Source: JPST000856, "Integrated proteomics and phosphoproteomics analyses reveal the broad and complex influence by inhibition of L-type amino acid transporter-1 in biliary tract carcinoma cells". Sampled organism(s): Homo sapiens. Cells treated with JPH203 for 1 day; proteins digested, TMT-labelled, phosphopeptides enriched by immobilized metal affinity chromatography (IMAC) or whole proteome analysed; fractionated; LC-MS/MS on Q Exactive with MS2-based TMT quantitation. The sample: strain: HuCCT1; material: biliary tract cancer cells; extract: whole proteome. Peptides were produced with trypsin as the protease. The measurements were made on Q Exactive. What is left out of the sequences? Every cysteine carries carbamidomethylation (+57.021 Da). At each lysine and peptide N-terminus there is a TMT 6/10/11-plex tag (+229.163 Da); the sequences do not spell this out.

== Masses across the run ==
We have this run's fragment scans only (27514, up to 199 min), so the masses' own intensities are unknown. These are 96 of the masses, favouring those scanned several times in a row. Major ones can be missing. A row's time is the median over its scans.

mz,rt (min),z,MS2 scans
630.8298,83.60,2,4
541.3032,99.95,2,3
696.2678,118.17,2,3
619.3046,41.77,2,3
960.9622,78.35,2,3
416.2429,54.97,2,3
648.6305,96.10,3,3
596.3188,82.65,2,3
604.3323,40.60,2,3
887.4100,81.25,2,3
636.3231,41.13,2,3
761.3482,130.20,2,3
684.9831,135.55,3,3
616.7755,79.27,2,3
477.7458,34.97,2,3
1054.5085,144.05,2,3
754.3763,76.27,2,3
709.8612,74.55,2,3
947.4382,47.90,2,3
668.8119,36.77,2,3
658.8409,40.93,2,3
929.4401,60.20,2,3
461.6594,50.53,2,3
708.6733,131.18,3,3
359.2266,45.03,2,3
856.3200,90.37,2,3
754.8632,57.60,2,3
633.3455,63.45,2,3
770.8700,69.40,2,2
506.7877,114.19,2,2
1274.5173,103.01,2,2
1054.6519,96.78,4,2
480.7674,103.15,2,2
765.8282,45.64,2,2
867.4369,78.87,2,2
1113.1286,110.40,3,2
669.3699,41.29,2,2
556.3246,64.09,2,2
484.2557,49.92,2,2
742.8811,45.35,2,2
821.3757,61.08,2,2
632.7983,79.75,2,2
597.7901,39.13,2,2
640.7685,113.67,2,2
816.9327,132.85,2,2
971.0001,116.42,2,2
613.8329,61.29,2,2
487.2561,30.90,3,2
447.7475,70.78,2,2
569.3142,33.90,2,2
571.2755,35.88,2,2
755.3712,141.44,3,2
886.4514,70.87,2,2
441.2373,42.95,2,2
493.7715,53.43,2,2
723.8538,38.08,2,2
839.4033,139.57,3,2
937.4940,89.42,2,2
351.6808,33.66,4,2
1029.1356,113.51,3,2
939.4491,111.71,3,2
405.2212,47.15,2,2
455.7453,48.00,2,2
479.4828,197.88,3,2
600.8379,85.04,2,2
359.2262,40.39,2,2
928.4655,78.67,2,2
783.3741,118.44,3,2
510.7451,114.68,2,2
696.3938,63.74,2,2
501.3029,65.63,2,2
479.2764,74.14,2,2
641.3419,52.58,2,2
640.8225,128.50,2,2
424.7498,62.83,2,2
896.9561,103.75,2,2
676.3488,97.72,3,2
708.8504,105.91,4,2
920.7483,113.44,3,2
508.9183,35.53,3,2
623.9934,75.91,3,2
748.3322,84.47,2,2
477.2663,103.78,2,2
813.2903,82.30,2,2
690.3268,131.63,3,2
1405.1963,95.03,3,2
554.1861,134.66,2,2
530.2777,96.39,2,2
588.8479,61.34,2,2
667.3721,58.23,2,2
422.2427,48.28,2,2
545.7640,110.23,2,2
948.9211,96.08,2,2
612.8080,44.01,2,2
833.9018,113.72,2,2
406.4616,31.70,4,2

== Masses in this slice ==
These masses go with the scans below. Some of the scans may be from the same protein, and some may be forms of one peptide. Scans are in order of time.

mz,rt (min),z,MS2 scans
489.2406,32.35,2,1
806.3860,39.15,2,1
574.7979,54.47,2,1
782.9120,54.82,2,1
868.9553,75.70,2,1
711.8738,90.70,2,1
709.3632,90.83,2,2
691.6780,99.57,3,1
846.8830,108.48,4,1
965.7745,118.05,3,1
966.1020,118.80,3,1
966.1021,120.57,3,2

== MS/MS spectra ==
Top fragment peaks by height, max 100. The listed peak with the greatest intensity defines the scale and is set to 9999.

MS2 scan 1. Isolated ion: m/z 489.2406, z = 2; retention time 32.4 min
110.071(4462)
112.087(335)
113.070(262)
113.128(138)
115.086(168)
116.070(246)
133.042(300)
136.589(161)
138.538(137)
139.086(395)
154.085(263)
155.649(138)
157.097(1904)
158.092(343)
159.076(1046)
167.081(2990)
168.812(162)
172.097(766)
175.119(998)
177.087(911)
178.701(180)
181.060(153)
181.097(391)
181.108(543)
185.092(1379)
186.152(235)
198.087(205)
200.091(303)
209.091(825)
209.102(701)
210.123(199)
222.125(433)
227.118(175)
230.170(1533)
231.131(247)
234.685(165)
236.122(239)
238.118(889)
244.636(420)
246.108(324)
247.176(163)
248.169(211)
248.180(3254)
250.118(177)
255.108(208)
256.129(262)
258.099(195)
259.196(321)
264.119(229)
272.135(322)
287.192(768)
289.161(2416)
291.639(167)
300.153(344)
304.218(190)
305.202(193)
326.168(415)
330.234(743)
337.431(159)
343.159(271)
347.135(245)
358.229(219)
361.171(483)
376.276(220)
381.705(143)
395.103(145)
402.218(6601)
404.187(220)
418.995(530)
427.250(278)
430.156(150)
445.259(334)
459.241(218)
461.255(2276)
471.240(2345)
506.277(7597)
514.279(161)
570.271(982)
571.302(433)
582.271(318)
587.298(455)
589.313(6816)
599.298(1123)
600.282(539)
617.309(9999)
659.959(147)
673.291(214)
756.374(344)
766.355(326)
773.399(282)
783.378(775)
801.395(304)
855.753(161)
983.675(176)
Assigned peaks: [(159.08, "y2-H2O"), (177.09, "y2"), (230.17, "cleaved tag"), (238.12, "PSA-H2O internal"), (246.11, "y3-H2O"), (256.13, "PSA internal"), (259.20, "a1"), (264.12, "y3"), (287.19, "b1"), (343.16, "y4-H2O"), (361.17, "y4"), (402.22, "b2"), (461.26, "a3"), (471.24, "b3-H2O"), (589.31, "a4"), (599.30, "b4-H2O"), (600.28, "b4-NH3"), (617.31, "b4"), (773.40, "a6"), (783.38, "b6-H2O"), (801.40, "b6")]
Top candidate: GDSQPSAS
Est. probability: 98%

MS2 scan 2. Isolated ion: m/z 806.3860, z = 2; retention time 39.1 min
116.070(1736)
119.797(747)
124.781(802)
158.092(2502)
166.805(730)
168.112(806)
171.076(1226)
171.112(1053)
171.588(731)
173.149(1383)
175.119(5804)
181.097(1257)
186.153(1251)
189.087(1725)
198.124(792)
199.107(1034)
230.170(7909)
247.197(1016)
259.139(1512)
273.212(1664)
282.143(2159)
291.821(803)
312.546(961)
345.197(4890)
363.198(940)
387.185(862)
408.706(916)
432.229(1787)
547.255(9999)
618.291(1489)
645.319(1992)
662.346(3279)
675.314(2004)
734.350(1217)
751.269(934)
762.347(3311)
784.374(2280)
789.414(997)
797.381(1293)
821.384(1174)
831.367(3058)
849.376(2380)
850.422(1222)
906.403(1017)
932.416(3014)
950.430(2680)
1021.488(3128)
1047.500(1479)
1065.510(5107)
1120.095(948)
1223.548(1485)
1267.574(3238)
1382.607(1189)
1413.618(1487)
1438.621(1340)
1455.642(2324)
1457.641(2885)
Assigned peaks: [(158.09, "y1-NH3"), (171.08, "ST-H2O internal"), (171.11, "TP-CO internal"), (175.12, "y1"), (181.10, "TP-H2O internal"), (189.09, "ST internal"), (199.11, "TP internal"), (230.17, "cleaved tag"), (259.14, "y2-NH3"), (345.20, "b1"), (363.20, "y3"), (387.19, "STPT internal"), (432.23, "b2"), (547.26, "b3"), (618.29, "b4"), (645.32, "y6-NH3"), (662.35, "y6"), (675.31, "b5"), (734.35, "a6"), (762.35, "b6"), (797.38, "precursor-H2O++"), (821.38, "a7"), (831.37, "b7-H2O"), (849.38, "b7"), (850.42, "y8"), (932.42, "b8-H2O"), (950.43, "b8"), (1065.51, "y11"), (1267.57, "y13")]
Top candidate: DSDAGSSTPTTSTR
Est. probability: 99%

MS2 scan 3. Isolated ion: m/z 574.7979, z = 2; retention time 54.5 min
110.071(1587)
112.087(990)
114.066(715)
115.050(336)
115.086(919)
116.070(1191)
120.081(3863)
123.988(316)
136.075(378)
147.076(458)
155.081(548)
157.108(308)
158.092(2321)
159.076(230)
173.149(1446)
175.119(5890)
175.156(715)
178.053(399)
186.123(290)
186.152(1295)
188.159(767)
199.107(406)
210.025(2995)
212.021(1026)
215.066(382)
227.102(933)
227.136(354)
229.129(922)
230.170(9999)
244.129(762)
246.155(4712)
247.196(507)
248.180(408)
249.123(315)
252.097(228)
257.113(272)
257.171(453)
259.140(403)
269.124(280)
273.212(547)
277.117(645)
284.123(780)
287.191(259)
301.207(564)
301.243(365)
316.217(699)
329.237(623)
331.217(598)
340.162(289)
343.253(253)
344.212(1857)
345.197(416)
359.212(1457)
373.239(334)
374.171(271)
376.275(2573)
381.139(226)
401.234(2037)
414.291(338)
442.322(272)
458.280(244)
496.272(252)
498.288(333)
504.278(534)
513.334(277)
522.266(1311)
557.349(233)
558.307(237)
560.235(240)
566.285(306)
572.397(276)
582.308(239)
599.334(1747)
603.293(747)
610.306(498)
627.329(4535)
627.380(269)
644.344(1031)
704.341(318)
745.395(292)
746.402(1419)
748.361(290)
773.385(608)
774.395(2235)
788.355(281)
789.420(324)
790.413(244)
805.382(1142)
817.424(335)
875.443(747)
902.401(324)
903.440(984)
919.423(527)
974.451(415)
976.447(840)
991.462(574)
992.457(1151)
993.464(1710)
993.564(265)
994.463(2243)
Assigned peaks: [(112.09, "imm R-NH3"), (120.08, "imm F"), (157.11, "y1-H2O"), (158.09, "y1-NH3"), (175.12, "y1"), (229.13, "y2-NH3"), (230.17, "cleaved tag"), (246.16, "y2"), (284.12, "GPE internal"), (316.22, "a1"), (344.21, "b1"), (373.24, "a2"), (374.17, "PEF internal"), (401.23, "b2"), (498.29, "b3"), (522.27, "y4"), (566.29, "precursor-NH3++"), (599.33, "a4"), (610.31, "b4-NH3"), (627.33, "b4"), (746.40, "a5"), (748.36, "y6"), (774.40, "b5"), (788.36, "y7-NH3"), (805.38, "y7"), (875.44, "a6"), (903.44, "b6")]
Top candidate: NGPEFEAR
Est. probability: 99%

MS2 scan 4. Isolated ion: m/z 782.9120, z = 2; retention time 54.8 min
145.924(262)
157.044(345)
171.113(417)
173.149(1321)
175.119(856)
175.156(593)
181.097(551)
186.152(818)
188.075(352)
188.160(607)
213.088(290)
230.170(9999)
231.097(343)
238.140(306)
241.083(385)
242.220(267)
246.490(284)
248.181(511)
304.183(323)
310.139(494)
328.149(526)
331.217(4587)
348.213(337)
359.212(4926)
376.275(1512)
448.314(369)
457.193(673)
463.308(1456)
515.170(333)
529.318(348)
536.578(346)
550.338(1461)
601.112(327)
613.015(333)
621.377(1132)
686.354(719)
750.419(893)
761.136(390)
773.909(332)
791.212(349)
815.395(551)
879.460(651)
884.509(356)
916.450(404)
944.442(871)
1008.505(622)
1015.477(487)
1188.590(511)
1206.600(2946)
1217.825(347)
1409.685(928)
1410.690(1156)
Assigned peaks: [(213.09, "TE-H2O internal"), (230.17, "cleaved tag"), (231.10, "TE internal"), (310.14, "PTE-H2O internal"), (328.15, "PTE internal"), (331.22, "a1"), (359.21, "b1"), (376.28, "y1"), (457.19, "PTEE internal"), (463.31, "y2"), (529.32, "a3"), (550.34, "y3"), (621.38, "y4"), (686.35, "b4"), (750.42, "y5"), (773.91, "precursor-H2O++"), (815.40, "b5"), (879.46, "y6"), (916.45, "a6"), (944.44, "b6"), (1008.51, "y7"), (1015.48, "b7"), (1188.59, "y9-H2O"), (1206.60, "y9")]
Top candidate: Q(deam)PTEEEASSK
Est. probability: 99%

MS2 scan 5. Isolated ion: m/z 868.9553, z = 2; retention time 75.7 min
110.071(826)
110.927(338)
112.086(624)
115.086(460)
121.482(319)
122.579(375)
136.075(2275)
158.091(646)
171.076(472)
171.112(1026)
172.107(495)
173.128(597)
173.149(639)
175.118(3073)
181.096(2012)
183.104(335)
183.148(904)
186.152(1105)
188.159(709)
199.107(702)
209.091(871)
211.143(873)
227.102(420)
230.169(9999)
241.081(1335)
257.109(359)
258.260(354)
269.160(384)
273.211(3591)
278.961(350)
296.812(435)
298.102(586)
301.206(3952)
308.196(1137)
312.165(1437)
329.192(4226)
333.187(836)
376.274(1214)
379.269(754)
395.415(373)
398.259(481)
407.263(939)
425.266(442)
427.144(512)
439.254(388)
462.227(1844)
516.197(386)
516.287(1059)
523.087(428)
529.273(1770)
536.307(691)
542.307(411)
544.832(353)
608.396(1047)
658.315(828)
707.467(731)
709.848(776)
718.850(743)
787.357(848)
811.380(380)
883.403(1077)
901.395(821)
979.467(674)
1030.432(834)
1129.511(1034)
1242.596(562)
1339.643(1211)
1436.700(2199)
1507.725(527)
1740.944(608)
Assigned peaks: [(112.09, "imm R-NH3"), (158.09, "y1-NH3"), (175.12, "y1"), (183.15, "PL-CO internal"), (199.11, "EP-CO internal"), (209.09, "EP-H2O internal"), (211.14, "PL internal"), (227.10, "EP internal"), (230.17, "cleaved tag"), (273.21, "a1"), (301.21, "b1"), (308.20, "PPL internal"), (312.17, "y3-NH3"), (329.19, "y3"), (398.26, "b2"), (407.26, "PPLV internal"), (439.25, "PLVE internal"), (529.27, "y5"), (536.31, "PPLVE internal"), (608.40, "b4"), (658.32, "y6"), (707.47, "b5"), (709.85, "y13-H2O++"), (718.85, "y13++"), (787.36, "y7"), (901.40, "y8"), (1030.43, "y9"), (1129.51, "y10"), (1242.60, "y11"), (1339.64, "y12"), (1436.70, "y13")]
Top candidate: APPLVENEEAEPGR
Est. probability: 99%

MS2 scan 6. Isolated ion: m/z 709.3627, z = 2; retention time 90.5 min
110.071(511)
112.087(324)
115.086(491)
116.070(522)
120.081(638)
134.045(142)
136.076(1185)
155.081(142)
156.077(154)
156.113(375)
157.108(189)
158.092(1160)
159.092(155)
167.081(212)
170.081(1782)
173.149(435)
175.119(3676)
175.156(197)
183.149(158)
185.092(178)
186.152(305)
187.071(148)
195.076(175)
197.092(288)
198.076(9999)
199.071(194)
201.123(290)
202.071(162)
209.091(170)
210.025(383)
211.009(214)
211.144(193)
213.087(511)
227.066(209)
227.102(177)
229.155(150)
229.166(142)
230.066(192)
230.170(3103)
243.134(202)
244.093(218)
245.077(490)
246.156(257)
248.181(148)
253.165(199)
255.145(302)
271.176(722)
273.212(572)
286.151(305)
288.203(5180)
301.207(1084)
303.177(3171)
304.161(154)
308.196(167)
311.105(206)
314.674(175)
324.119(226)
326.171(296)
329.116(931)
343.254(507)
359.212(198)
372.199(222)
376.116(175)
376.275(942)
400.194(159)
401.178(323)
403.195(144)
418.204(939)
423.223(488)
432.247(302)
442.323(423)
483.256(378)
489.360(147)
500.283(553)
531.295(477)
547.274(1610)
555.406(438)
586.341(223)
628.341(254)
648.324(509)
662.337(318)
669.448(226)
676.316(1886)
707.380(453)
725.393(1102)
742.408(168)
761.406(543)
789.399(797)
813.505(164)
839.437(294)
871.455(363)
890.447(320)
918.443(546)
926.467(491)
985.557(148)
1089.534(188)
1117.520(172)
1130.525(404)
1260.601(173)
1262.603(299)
Assigned peaks: [(112.09, "imm R-NH3"), (157.11, "y1-H2O"), (158.09, "y1-NH3"), (175.12, "y1"), (230.17, "cleaved tag"), (271.18, "y2-NH3"), (273.21, "a1"), (288.20, "y2"), (301.21, "b1"), (326.17, "PDL internal"), (376.12, "MDE internal"), (432.25, "b2"), (483.26, "y4-NH3"), (500.28, "y4"), (547.27, "b3"), (648.32, "a4"), (676.32, "b4"), (742.41, "y6"), (761.41, "a5"), (789.40, "b5"), (871.46, "y7"), (890.45, "a6"), (918.44, "b6"), (1117.52, "y9"), (1130.53, "b8")]
Top candidate: AMDEIQ(deam)PDLR
Est. probability: 98%

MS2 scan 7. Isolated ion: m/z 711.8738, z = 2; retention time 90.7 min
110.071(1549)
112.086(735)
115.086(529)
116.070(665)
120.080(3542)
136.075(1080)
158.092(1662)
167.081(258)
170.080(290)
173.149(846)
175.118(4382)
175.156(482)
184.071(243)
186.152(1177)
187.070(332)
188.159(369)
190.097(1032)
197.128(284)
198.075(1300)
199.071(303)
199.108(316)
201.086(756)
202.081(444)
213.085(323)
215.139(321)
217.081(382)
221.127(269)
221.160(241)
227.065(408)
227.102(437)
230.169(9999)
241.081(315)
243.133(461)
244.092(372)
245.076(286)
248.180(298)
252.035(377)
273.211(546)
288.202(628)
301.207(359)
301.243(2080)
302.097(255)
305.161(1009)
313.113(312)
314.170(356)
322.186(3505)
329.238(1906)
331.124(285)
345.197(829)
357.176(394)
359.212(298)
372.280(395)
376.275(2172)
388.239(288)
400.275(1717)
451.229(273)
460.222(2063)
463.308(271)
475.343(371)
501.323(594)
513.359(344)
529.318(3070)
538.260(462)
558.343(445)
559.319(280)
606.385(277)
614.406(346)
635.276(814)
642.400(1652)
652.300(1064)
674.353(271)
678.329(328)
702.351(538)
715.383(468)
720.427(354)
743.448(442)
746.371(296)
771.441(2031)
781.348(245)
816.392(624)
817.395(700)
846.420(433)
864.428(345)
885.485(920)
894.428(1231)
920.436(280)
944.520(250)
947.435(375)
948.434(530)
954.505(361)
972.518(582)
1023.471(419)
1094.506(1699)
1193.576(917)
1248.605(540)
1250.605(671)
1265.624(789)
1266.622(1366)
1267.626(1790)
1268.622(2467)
Assigned peaks: [(112.09, "imm R-NH3"), (120.08, "imm F"), (158.09, "y1-NH3"), (175.12, "y1"), (184.07, "NS-H2O internal"), (199.07, "SE-H2O internal"), (201.09, "AE internal"), (202.08, "NS internal"), (215.14, "EL-CO internal"), (217.08, "SE internal"), (230.17, "cleaved tag"), (243.13, "EL internal"), (244.09, "EN internal"), (301.24, "a1"), (305.16, "y2-NH3"), (313.11, "ENS-H2O internal"), (314.17, "AEL internal"), (322.19, "y2"), (329.24, "b1"), (331.12, "ENS internal"), (357.18, "LEN internal"), (372.28, "a2"), (400.28, "b2"), (451.23, "y3"), (501.32, "a3"), (529.32, "b3"), (538.26, "y4"), (614.41, "a4"), (635.28, "y5-NH3"), (642.40, "b4"), (652.30, "y5"), (743.45, "a5"), (771.44, "b5"), (781.35, "y6"), (885.49, "b6"), (894.43, "y7"), (944.52, "a7"), (954.51, "b7-H2O"), (972.52, "b7"), (1023.47, "y8"), (1094.51, "y9")]
Top candidate: VAELENSEFR
Est. probability: 99%
Another precursor seems to contribute: DDIENMVK, charge 2, m/z 711.39; its peaks: y1 376.28, b2 460.22, y2 475.34, y3 606.39, b4 702.35, y4 720.43, b5 816.39, b6 947.44

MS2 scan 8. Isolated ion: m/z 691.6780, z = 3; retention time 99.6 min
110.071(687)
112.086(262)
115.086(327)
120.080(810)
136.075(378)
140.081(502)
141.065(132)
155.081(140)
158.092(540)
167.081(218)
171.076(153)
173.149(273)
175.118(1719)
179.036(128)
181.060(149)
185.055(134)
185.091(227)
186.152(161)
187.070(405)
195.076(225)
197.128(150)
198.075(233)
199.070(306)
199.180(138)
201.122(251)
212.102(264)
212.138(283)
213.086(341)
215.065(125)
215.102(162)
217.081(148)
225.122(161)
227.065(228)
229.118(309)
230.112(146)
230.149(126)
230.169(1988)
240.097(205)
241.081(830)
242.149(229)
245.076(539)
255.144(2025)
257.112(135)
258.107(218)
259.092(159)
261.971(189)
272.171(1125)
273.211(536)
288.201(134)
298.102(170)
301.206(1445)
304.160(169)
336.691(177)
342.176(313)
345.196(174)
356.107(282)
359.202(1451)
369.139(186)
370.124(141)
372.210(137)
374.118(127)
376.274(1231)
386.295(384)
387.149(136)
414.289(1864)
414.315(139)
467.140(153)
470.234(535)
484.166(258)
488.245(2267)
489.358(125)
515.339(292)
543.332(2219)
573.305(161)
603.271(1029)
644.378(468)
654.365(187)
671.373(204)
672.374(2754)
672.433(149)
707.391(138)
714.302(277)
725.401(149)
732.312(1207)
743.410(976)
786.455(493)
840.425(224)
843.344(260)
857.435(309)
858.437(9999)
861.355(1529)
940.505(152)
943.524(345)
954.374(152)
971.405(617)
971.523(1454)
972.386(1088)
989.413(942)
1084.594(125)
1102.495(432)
Assigned peaks: [(112.09, "imm R-NH3"), (158.09, "y1-NH3"), (167.08, "SP-H2O internal"), (175.12, "y1"), (185.09, "SP internal"), (187.07, "AD internal"), (199.07, "ES-H2O internal"), (201.12, "DL-CO internal"), (217.08, "ES internal"), (227.07, "ED-H2O internal"), (229.12, "DL internal"), (230.11, "QE-CO internal"), (230.17, "cleaved tag"), (240.10, "QE-H2O internal"), (241.08, "EQ(deam)-H2O internal"), (242.15, "LQ internal"), (245.08, "ED internal"), (255.14, "y2-NH3"), (258.11, "QE internal"), (259.09, "EQ(deam) internal"), (272.17, "y2"), (273.21, "a1"), (301.21, "b1"), (342.18, "y3-NH3"), (356.11, "EED-H2O internal"), (359.20, "y3"), (369.14, "QEE-H2O internal"), (374.12, "EED internal"), (386.30, "a2"), (387.15, "QEE internal"), (414.29, "b2"), (470.23, "y4-H2O"), (488.25, "y4"), (515.34, "a3"), (543.33, "b3"), (603.27, "y5"), (644.38, "a4"), (654.37, "b4-H2O"), (672.37, "b4"), (714.30, "y6-H2O"), (725.40, "b5-H2O"), (732.31, "y6"), (743.41, "b5"), (840.43, "b6-H2O"), (843.34, "y7-H2O"), (858.44, "b6"), (861.36, "y7"), (943.52, "a7"), (971.41, "y8-H2O"), (971.52, "b7"), (972.39, "y8-NH3"), (989.41, "y8"), (1102.50, "y9")]
Top candidate: AIEQ(deam)ADLLQEEDESPR
Est. probability: 99%

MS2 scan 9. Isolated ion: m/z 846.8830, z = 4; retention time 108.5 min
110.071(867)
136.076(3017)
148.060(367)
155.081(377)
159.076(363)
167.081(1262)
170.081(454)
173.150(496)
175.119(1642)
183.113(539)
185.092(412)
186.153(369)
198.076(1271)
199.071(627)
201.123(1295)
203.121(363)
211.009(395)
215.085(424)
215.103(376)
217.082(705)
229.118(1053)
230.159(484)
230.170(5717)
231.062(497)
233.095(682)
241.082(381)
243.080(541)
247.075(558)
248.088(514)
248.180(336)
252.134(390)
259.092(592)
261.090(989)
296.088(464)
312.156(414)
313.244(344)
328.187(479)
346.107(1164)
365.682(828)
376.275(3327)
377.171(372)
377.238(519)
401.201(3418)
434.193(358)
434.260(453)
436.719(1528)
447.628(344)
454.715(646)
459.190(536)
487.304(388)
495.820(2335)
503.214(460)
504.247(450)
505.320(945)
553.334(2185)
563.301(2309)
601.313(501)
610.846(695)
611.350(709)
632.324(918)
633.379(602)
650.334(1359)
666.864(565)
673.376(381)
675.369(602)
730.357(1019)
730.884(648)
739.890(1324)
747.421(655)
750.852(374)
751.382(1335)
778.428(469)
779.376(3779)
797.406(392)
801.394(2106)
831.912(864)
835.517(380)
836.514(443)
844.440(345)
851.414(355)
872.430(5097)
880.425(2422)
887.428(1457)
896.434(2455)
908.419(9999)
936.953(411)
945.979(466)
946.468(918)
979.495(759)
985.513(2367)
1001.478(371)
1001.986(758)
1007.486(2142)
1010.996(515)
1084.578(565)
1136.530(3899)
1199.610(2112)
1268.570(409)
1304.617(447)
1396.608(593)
Assigned peaks: [(230.17, "cleaved tag"), (376.28, "y1"), (377.24, "b1"), (434.26, "b2"), (487.30, "y2-H2O"), (495.82, "y4++"), (505.32, "y2"), (553.33, "y5++"), (563.30, "b3"), (610.85, "y6++"), (611.35, "y6++ iso1"), (632.32, "b4-H2O"), (633.38, "y3"), (650.33, "b4"), (675.37, "y7++"), (730.88, "y8-H2O++"), (739.89, "y8++"), (751.38, "a5"), (779.38, "b5"), (797.41, "y9++"), (831.91, "y10-H3PO4++"), (880.43, "a6"), (896.43, "y11-H3PO4++"), (908.42, "b6"), (979.50, "a7"), (1007.49, "b7"), (1136.53, "b8"), (1396.61, "b10")]
Top candidate: FGESEEVEMEVES(ph)DEEDDKQEK
Est. probability: 99%

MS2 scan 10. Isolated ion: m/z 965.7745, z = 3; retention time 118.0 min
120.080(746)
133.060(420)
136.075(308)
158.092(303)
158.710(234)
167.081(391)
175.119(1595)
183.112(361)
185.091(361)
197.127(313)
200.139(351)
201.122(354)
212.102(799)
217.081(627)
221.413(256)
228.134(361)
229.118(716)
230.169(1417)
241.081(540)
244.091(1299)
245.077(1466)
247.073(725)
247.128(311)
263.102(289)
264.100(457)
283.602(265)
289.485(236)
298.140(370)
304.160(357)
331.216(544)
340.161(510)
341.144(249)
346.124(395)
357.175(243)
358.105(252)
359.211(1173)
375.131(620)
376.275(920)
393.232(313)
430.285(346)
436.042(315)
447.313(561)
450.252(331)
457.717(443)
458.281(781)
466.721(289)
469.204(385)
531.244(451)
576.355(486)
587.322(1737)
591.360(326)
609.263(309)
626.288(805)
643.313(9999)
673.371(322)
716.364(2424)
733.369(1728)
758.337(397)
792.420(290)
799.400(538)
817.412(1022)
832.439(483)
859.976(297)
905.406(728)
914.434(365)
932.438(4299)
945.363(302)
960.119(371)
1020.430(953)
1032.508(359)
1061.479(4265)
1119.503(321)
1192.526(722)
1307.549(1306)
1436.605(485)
Assigned peaks: [(120.08, "imm F"), (158.09, "y1-NH3"), (175.12, "y1"), (200.14, "QV-CO internal"), (201.12, "VE-CO internal"), (212.10, "PN internal"), (217.08, "TD internal"), (228.13, "QV internal"), (229.12, "VE internal"), (230.17, "cleaved tag"), (244.09, "DQ internal"), (245.08, "DE internal"), (247.07, "MD internal"), (263.10, "DF internal"), (304.16, "y2"), (331.22, "a1"), (340.16, "PNQ internal"), (346.12, "ETD internal"), (357.18, "QVE internal"), (359.21, "b1"), (375.13, "MDQ internal"), (430.29, "a2"), (458.28, "b2"), (469.20, "PNQE internal"), (587.32, "b3"), (626.29, "y5-NH3"), (643.31, "y5"), (716.36, "b4"), (758.34, "y6"), (799.40, "b5-H2O"), (817.41, "b5"), (905.41, "y7"), (914.43, "b6-H2O"), (932.44, "b6"), (1020.43, "y8"), (1061.48, "b7"), (1119.50, "y9"), (1192.53, "b8"), (1307.55, "b9")]
Top candidate: EVEETDEMDQVELVDFDPNQER
Est. probability: 99%

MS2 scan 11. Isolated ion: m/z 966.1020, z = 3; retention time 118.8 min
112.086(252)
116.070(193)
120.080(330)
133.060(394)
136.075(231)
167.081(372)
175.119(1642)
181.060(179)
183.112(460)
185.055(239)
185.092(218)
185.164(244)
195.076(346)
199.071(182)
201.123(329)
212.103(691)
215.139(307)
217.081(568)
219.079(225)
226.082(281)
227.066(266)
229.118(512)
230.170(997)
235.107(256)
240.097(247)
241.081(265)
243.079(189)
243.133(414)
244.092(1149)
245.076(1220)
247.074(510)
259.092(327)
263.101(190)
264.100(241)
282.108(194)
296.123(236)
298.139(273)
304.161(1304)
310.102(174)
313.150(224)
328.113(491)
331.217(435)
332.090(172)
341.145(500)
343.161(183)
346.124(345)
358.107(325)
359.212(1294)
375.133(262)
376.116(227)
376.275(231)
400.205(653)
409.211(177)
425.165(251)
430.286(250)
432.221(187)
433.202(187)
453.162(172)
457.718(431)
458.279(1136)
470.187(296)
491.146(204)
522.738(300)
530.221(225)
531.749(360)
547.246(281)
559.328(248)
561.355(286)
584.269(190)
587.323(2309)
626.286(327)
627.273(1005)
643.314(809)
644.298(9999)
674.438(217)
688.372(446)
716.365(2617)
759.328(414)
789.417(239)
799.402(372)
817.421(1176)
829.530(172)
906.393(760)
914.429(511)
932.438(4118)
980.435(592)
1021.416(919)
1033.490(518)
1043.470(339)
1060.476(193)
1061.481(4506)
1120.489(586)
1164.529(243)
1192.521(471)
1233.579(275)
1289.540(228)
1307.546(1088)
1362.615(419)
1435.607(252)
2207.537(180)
Relative to scan 10, the neutral mass is about 0.98 Da heavier. Shared peaks include that scan's b3, b4, b6, b7, b8, b9, y1 and y2. Shifted by that mass: that scan's y5 to 644.30, y6 to 759.33, y7 to 906.39, y8 to 1021.42, y9 to 1120.49.
Assigned peaks: [(112.09, "imm R-NH3"), (120.08, "imm F"), (175.12, "y1"), (199.07, "TD-H2O internal"), (201.12, "VE-CO internal"), (212.10, "PN internal"), (215.14, "EL-CO internal"), (217.08, "TD internal"), (219.08, "MD-CO internal"), (227.07, "DE-H2O internal"), (229.12, "VE internal"), (230.17, "cleaved tag"), (235.11, "DF-CO internal"), (241.08, "EE-H2O internal"), (243.13, "EL internal"), (244.09, "DQ internal"), (245.08, "DE internal"), (247.07, "MD internal"), (259.09, "EE internal"), (263.10, "DF internal"), (304.16, "y2"), (328.11, "ETD-H2O internal"), (331.22, "a1"), (341.15, "PNQ(deam) internal"), (343.16, "DQV internal"), (346.12, "ETD internal"), (358.11, "DEM-H2O internal"), (359.21, "b1"), (375.13, "MDQ internal"), (376.12, "DEM internal"), (430.29, "a2"), (433.20, "y3"), (458.28, "b2"), (470.19, "PNQ(deam)E internal"), (491.15, "DEMD internal"), (530.22, "y4-NH3"), (547.25, "y4"), (559.33, "a3"), (587.32, "b3"), (626.29, "y5-H2O"), (627.27, "y5-NH3"), (644.30, "y5"), (688.37, "a4"), (716.37, "b4"), (759.33, "y6"), (799.40, "b5-H2O"), (906.39, "y7"), (914.43, "b6-H2O"), (932.44, "b6"), (1021.42, "y8"), (1033.49, "a7"), (1043.47, "b7-H2O"), (1061.48, "b7"), (1120.49, "y9"), (1164.53, "a8"), (1192.52, "b8"), (1233.58, "y10"), (1289.54, "b9-H2O"), (1307.55, "b9"), (1362.62, "y11"), (1435.61, "b10")]
Top candidate: EVEETDEMDQVELVDFDPNQ(deam)ER
Est. probability: 85%
Could also be: EVEETDEMDQVELVDFDPN(deam)QER, 15%
Positional isomers that this scan does not fully resolve.

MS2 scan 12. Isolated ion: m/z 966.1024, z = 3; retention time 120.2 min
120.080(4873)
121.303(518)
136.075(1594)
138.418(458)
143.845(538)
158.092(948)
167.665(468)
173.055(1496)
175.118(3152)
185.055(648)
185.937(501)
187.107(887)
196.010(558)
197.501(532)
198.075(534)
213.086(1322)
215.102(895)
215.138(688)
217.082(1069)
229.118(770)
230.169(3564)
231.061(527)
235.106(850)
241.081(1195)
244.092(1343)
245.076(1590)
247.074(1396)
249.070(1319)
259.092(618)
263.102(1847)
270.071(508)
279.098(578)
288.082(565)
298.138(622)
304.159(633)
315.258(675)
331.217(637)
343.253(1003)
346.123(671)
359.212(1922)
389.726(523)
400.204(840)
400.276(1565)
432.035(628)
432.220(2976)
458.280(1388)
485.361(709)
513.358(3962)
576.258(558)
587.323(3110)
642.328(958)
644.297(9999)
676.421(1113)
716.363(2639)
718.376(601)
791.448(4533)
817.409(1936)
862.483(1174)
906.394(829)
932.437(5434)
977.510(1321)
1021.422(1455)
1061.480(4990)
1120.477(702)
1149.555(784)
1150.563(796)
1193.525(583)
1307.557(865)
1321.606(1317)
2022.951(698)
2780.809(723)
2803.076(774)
Same precursor as scan 11. A modification may sit on another residue here, which would move the fragments between the two sites. Shared peaks include scan 11's b7, b9, y1, y2, y5, y7, y8 and y9.
Assigned peaks: [(120.08, "imm F"), (158.09, "y1-NH3"), (175.12, "y1"), (187.11, "VD-CO internal"), (213.09, "DP internal"), (215.10, "VD internal"), (217.08, "TD internal"), (229.12, "VE internal"), (230.17, "cleaved tag"), (235.11, "DF-CO internal"), (241.08, "EE-H2O internal"), (244.09, "DQ internal"), (245.08, "DE internal"), (247.07, "MD internal"), (259.09, "EE internal"), (263.10, "DF internal"), (304.16, "y2"), (331.22, "a1"), (346.12, "ETD internal"), (359.21, "b1"), (432.22, "y3"), (458.28, "b2"), (587.32, "b3"), (644.30, "y5"), (716.36, "b4"), (817.41, "b5"), (906.39, "y7"), (932.44, "b6"), (1021.42, "y8"), (1061.48, "b7"), (1120.48, "y9"), (1307.56, "b9")]
Top candidate: EVEETDEMDQVELVDFDPN(deam)QER
Est. probability: 95%

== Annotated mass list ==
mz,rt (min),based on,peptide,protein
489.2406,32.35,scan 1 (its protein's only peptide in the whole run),GDSQPSAS,OCIAD2 (rests on one peptide)
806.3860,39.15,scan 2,DSDAGSSTPTTSTR,SMARCA4
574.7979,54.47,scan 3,NGPEFEAR,SF3A1
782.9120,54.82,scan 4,Q(deam)PTEEEASSK,SF3A1
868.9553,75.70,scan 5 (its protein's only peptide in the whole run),APPLVENEEAEPGR,GIPC1 (rests on one peptide)
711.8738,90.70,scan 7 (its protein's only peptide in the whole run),VAELENSEFR,CD58 (rests on one peptide)
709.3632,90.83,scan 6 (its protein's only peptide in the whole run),AMDEIQ(deam)PDLR,VPS28 (rests on one peptide)
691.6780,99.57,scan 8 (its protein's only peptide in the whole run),AIEQ(deam)ADLLQEEDESPR,AP1S1 (rests on one peptide)
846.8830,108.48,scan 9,FGESEEVEMEVES(ph)DEEDDKQEK,SF3A1
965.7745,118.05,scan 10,EVEETDEMDQVELVDFDPNQER,DNAJA1
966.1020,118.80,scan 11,EVEETDEMDQVELVDFDPNQ(deam)ER (site uncertain),DNAJA1
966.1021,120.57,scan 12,EVEETDEMDQVELVDFDPN(deam)QER,DNAJA1

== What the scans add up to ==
- Scans 3, 4 and 9: 3 peptides of Splicing factor 3A subunit 1 (SF3A1, Q15459). These scans cover residues 21-30, 63-70 and 317-338 of its 793 residues.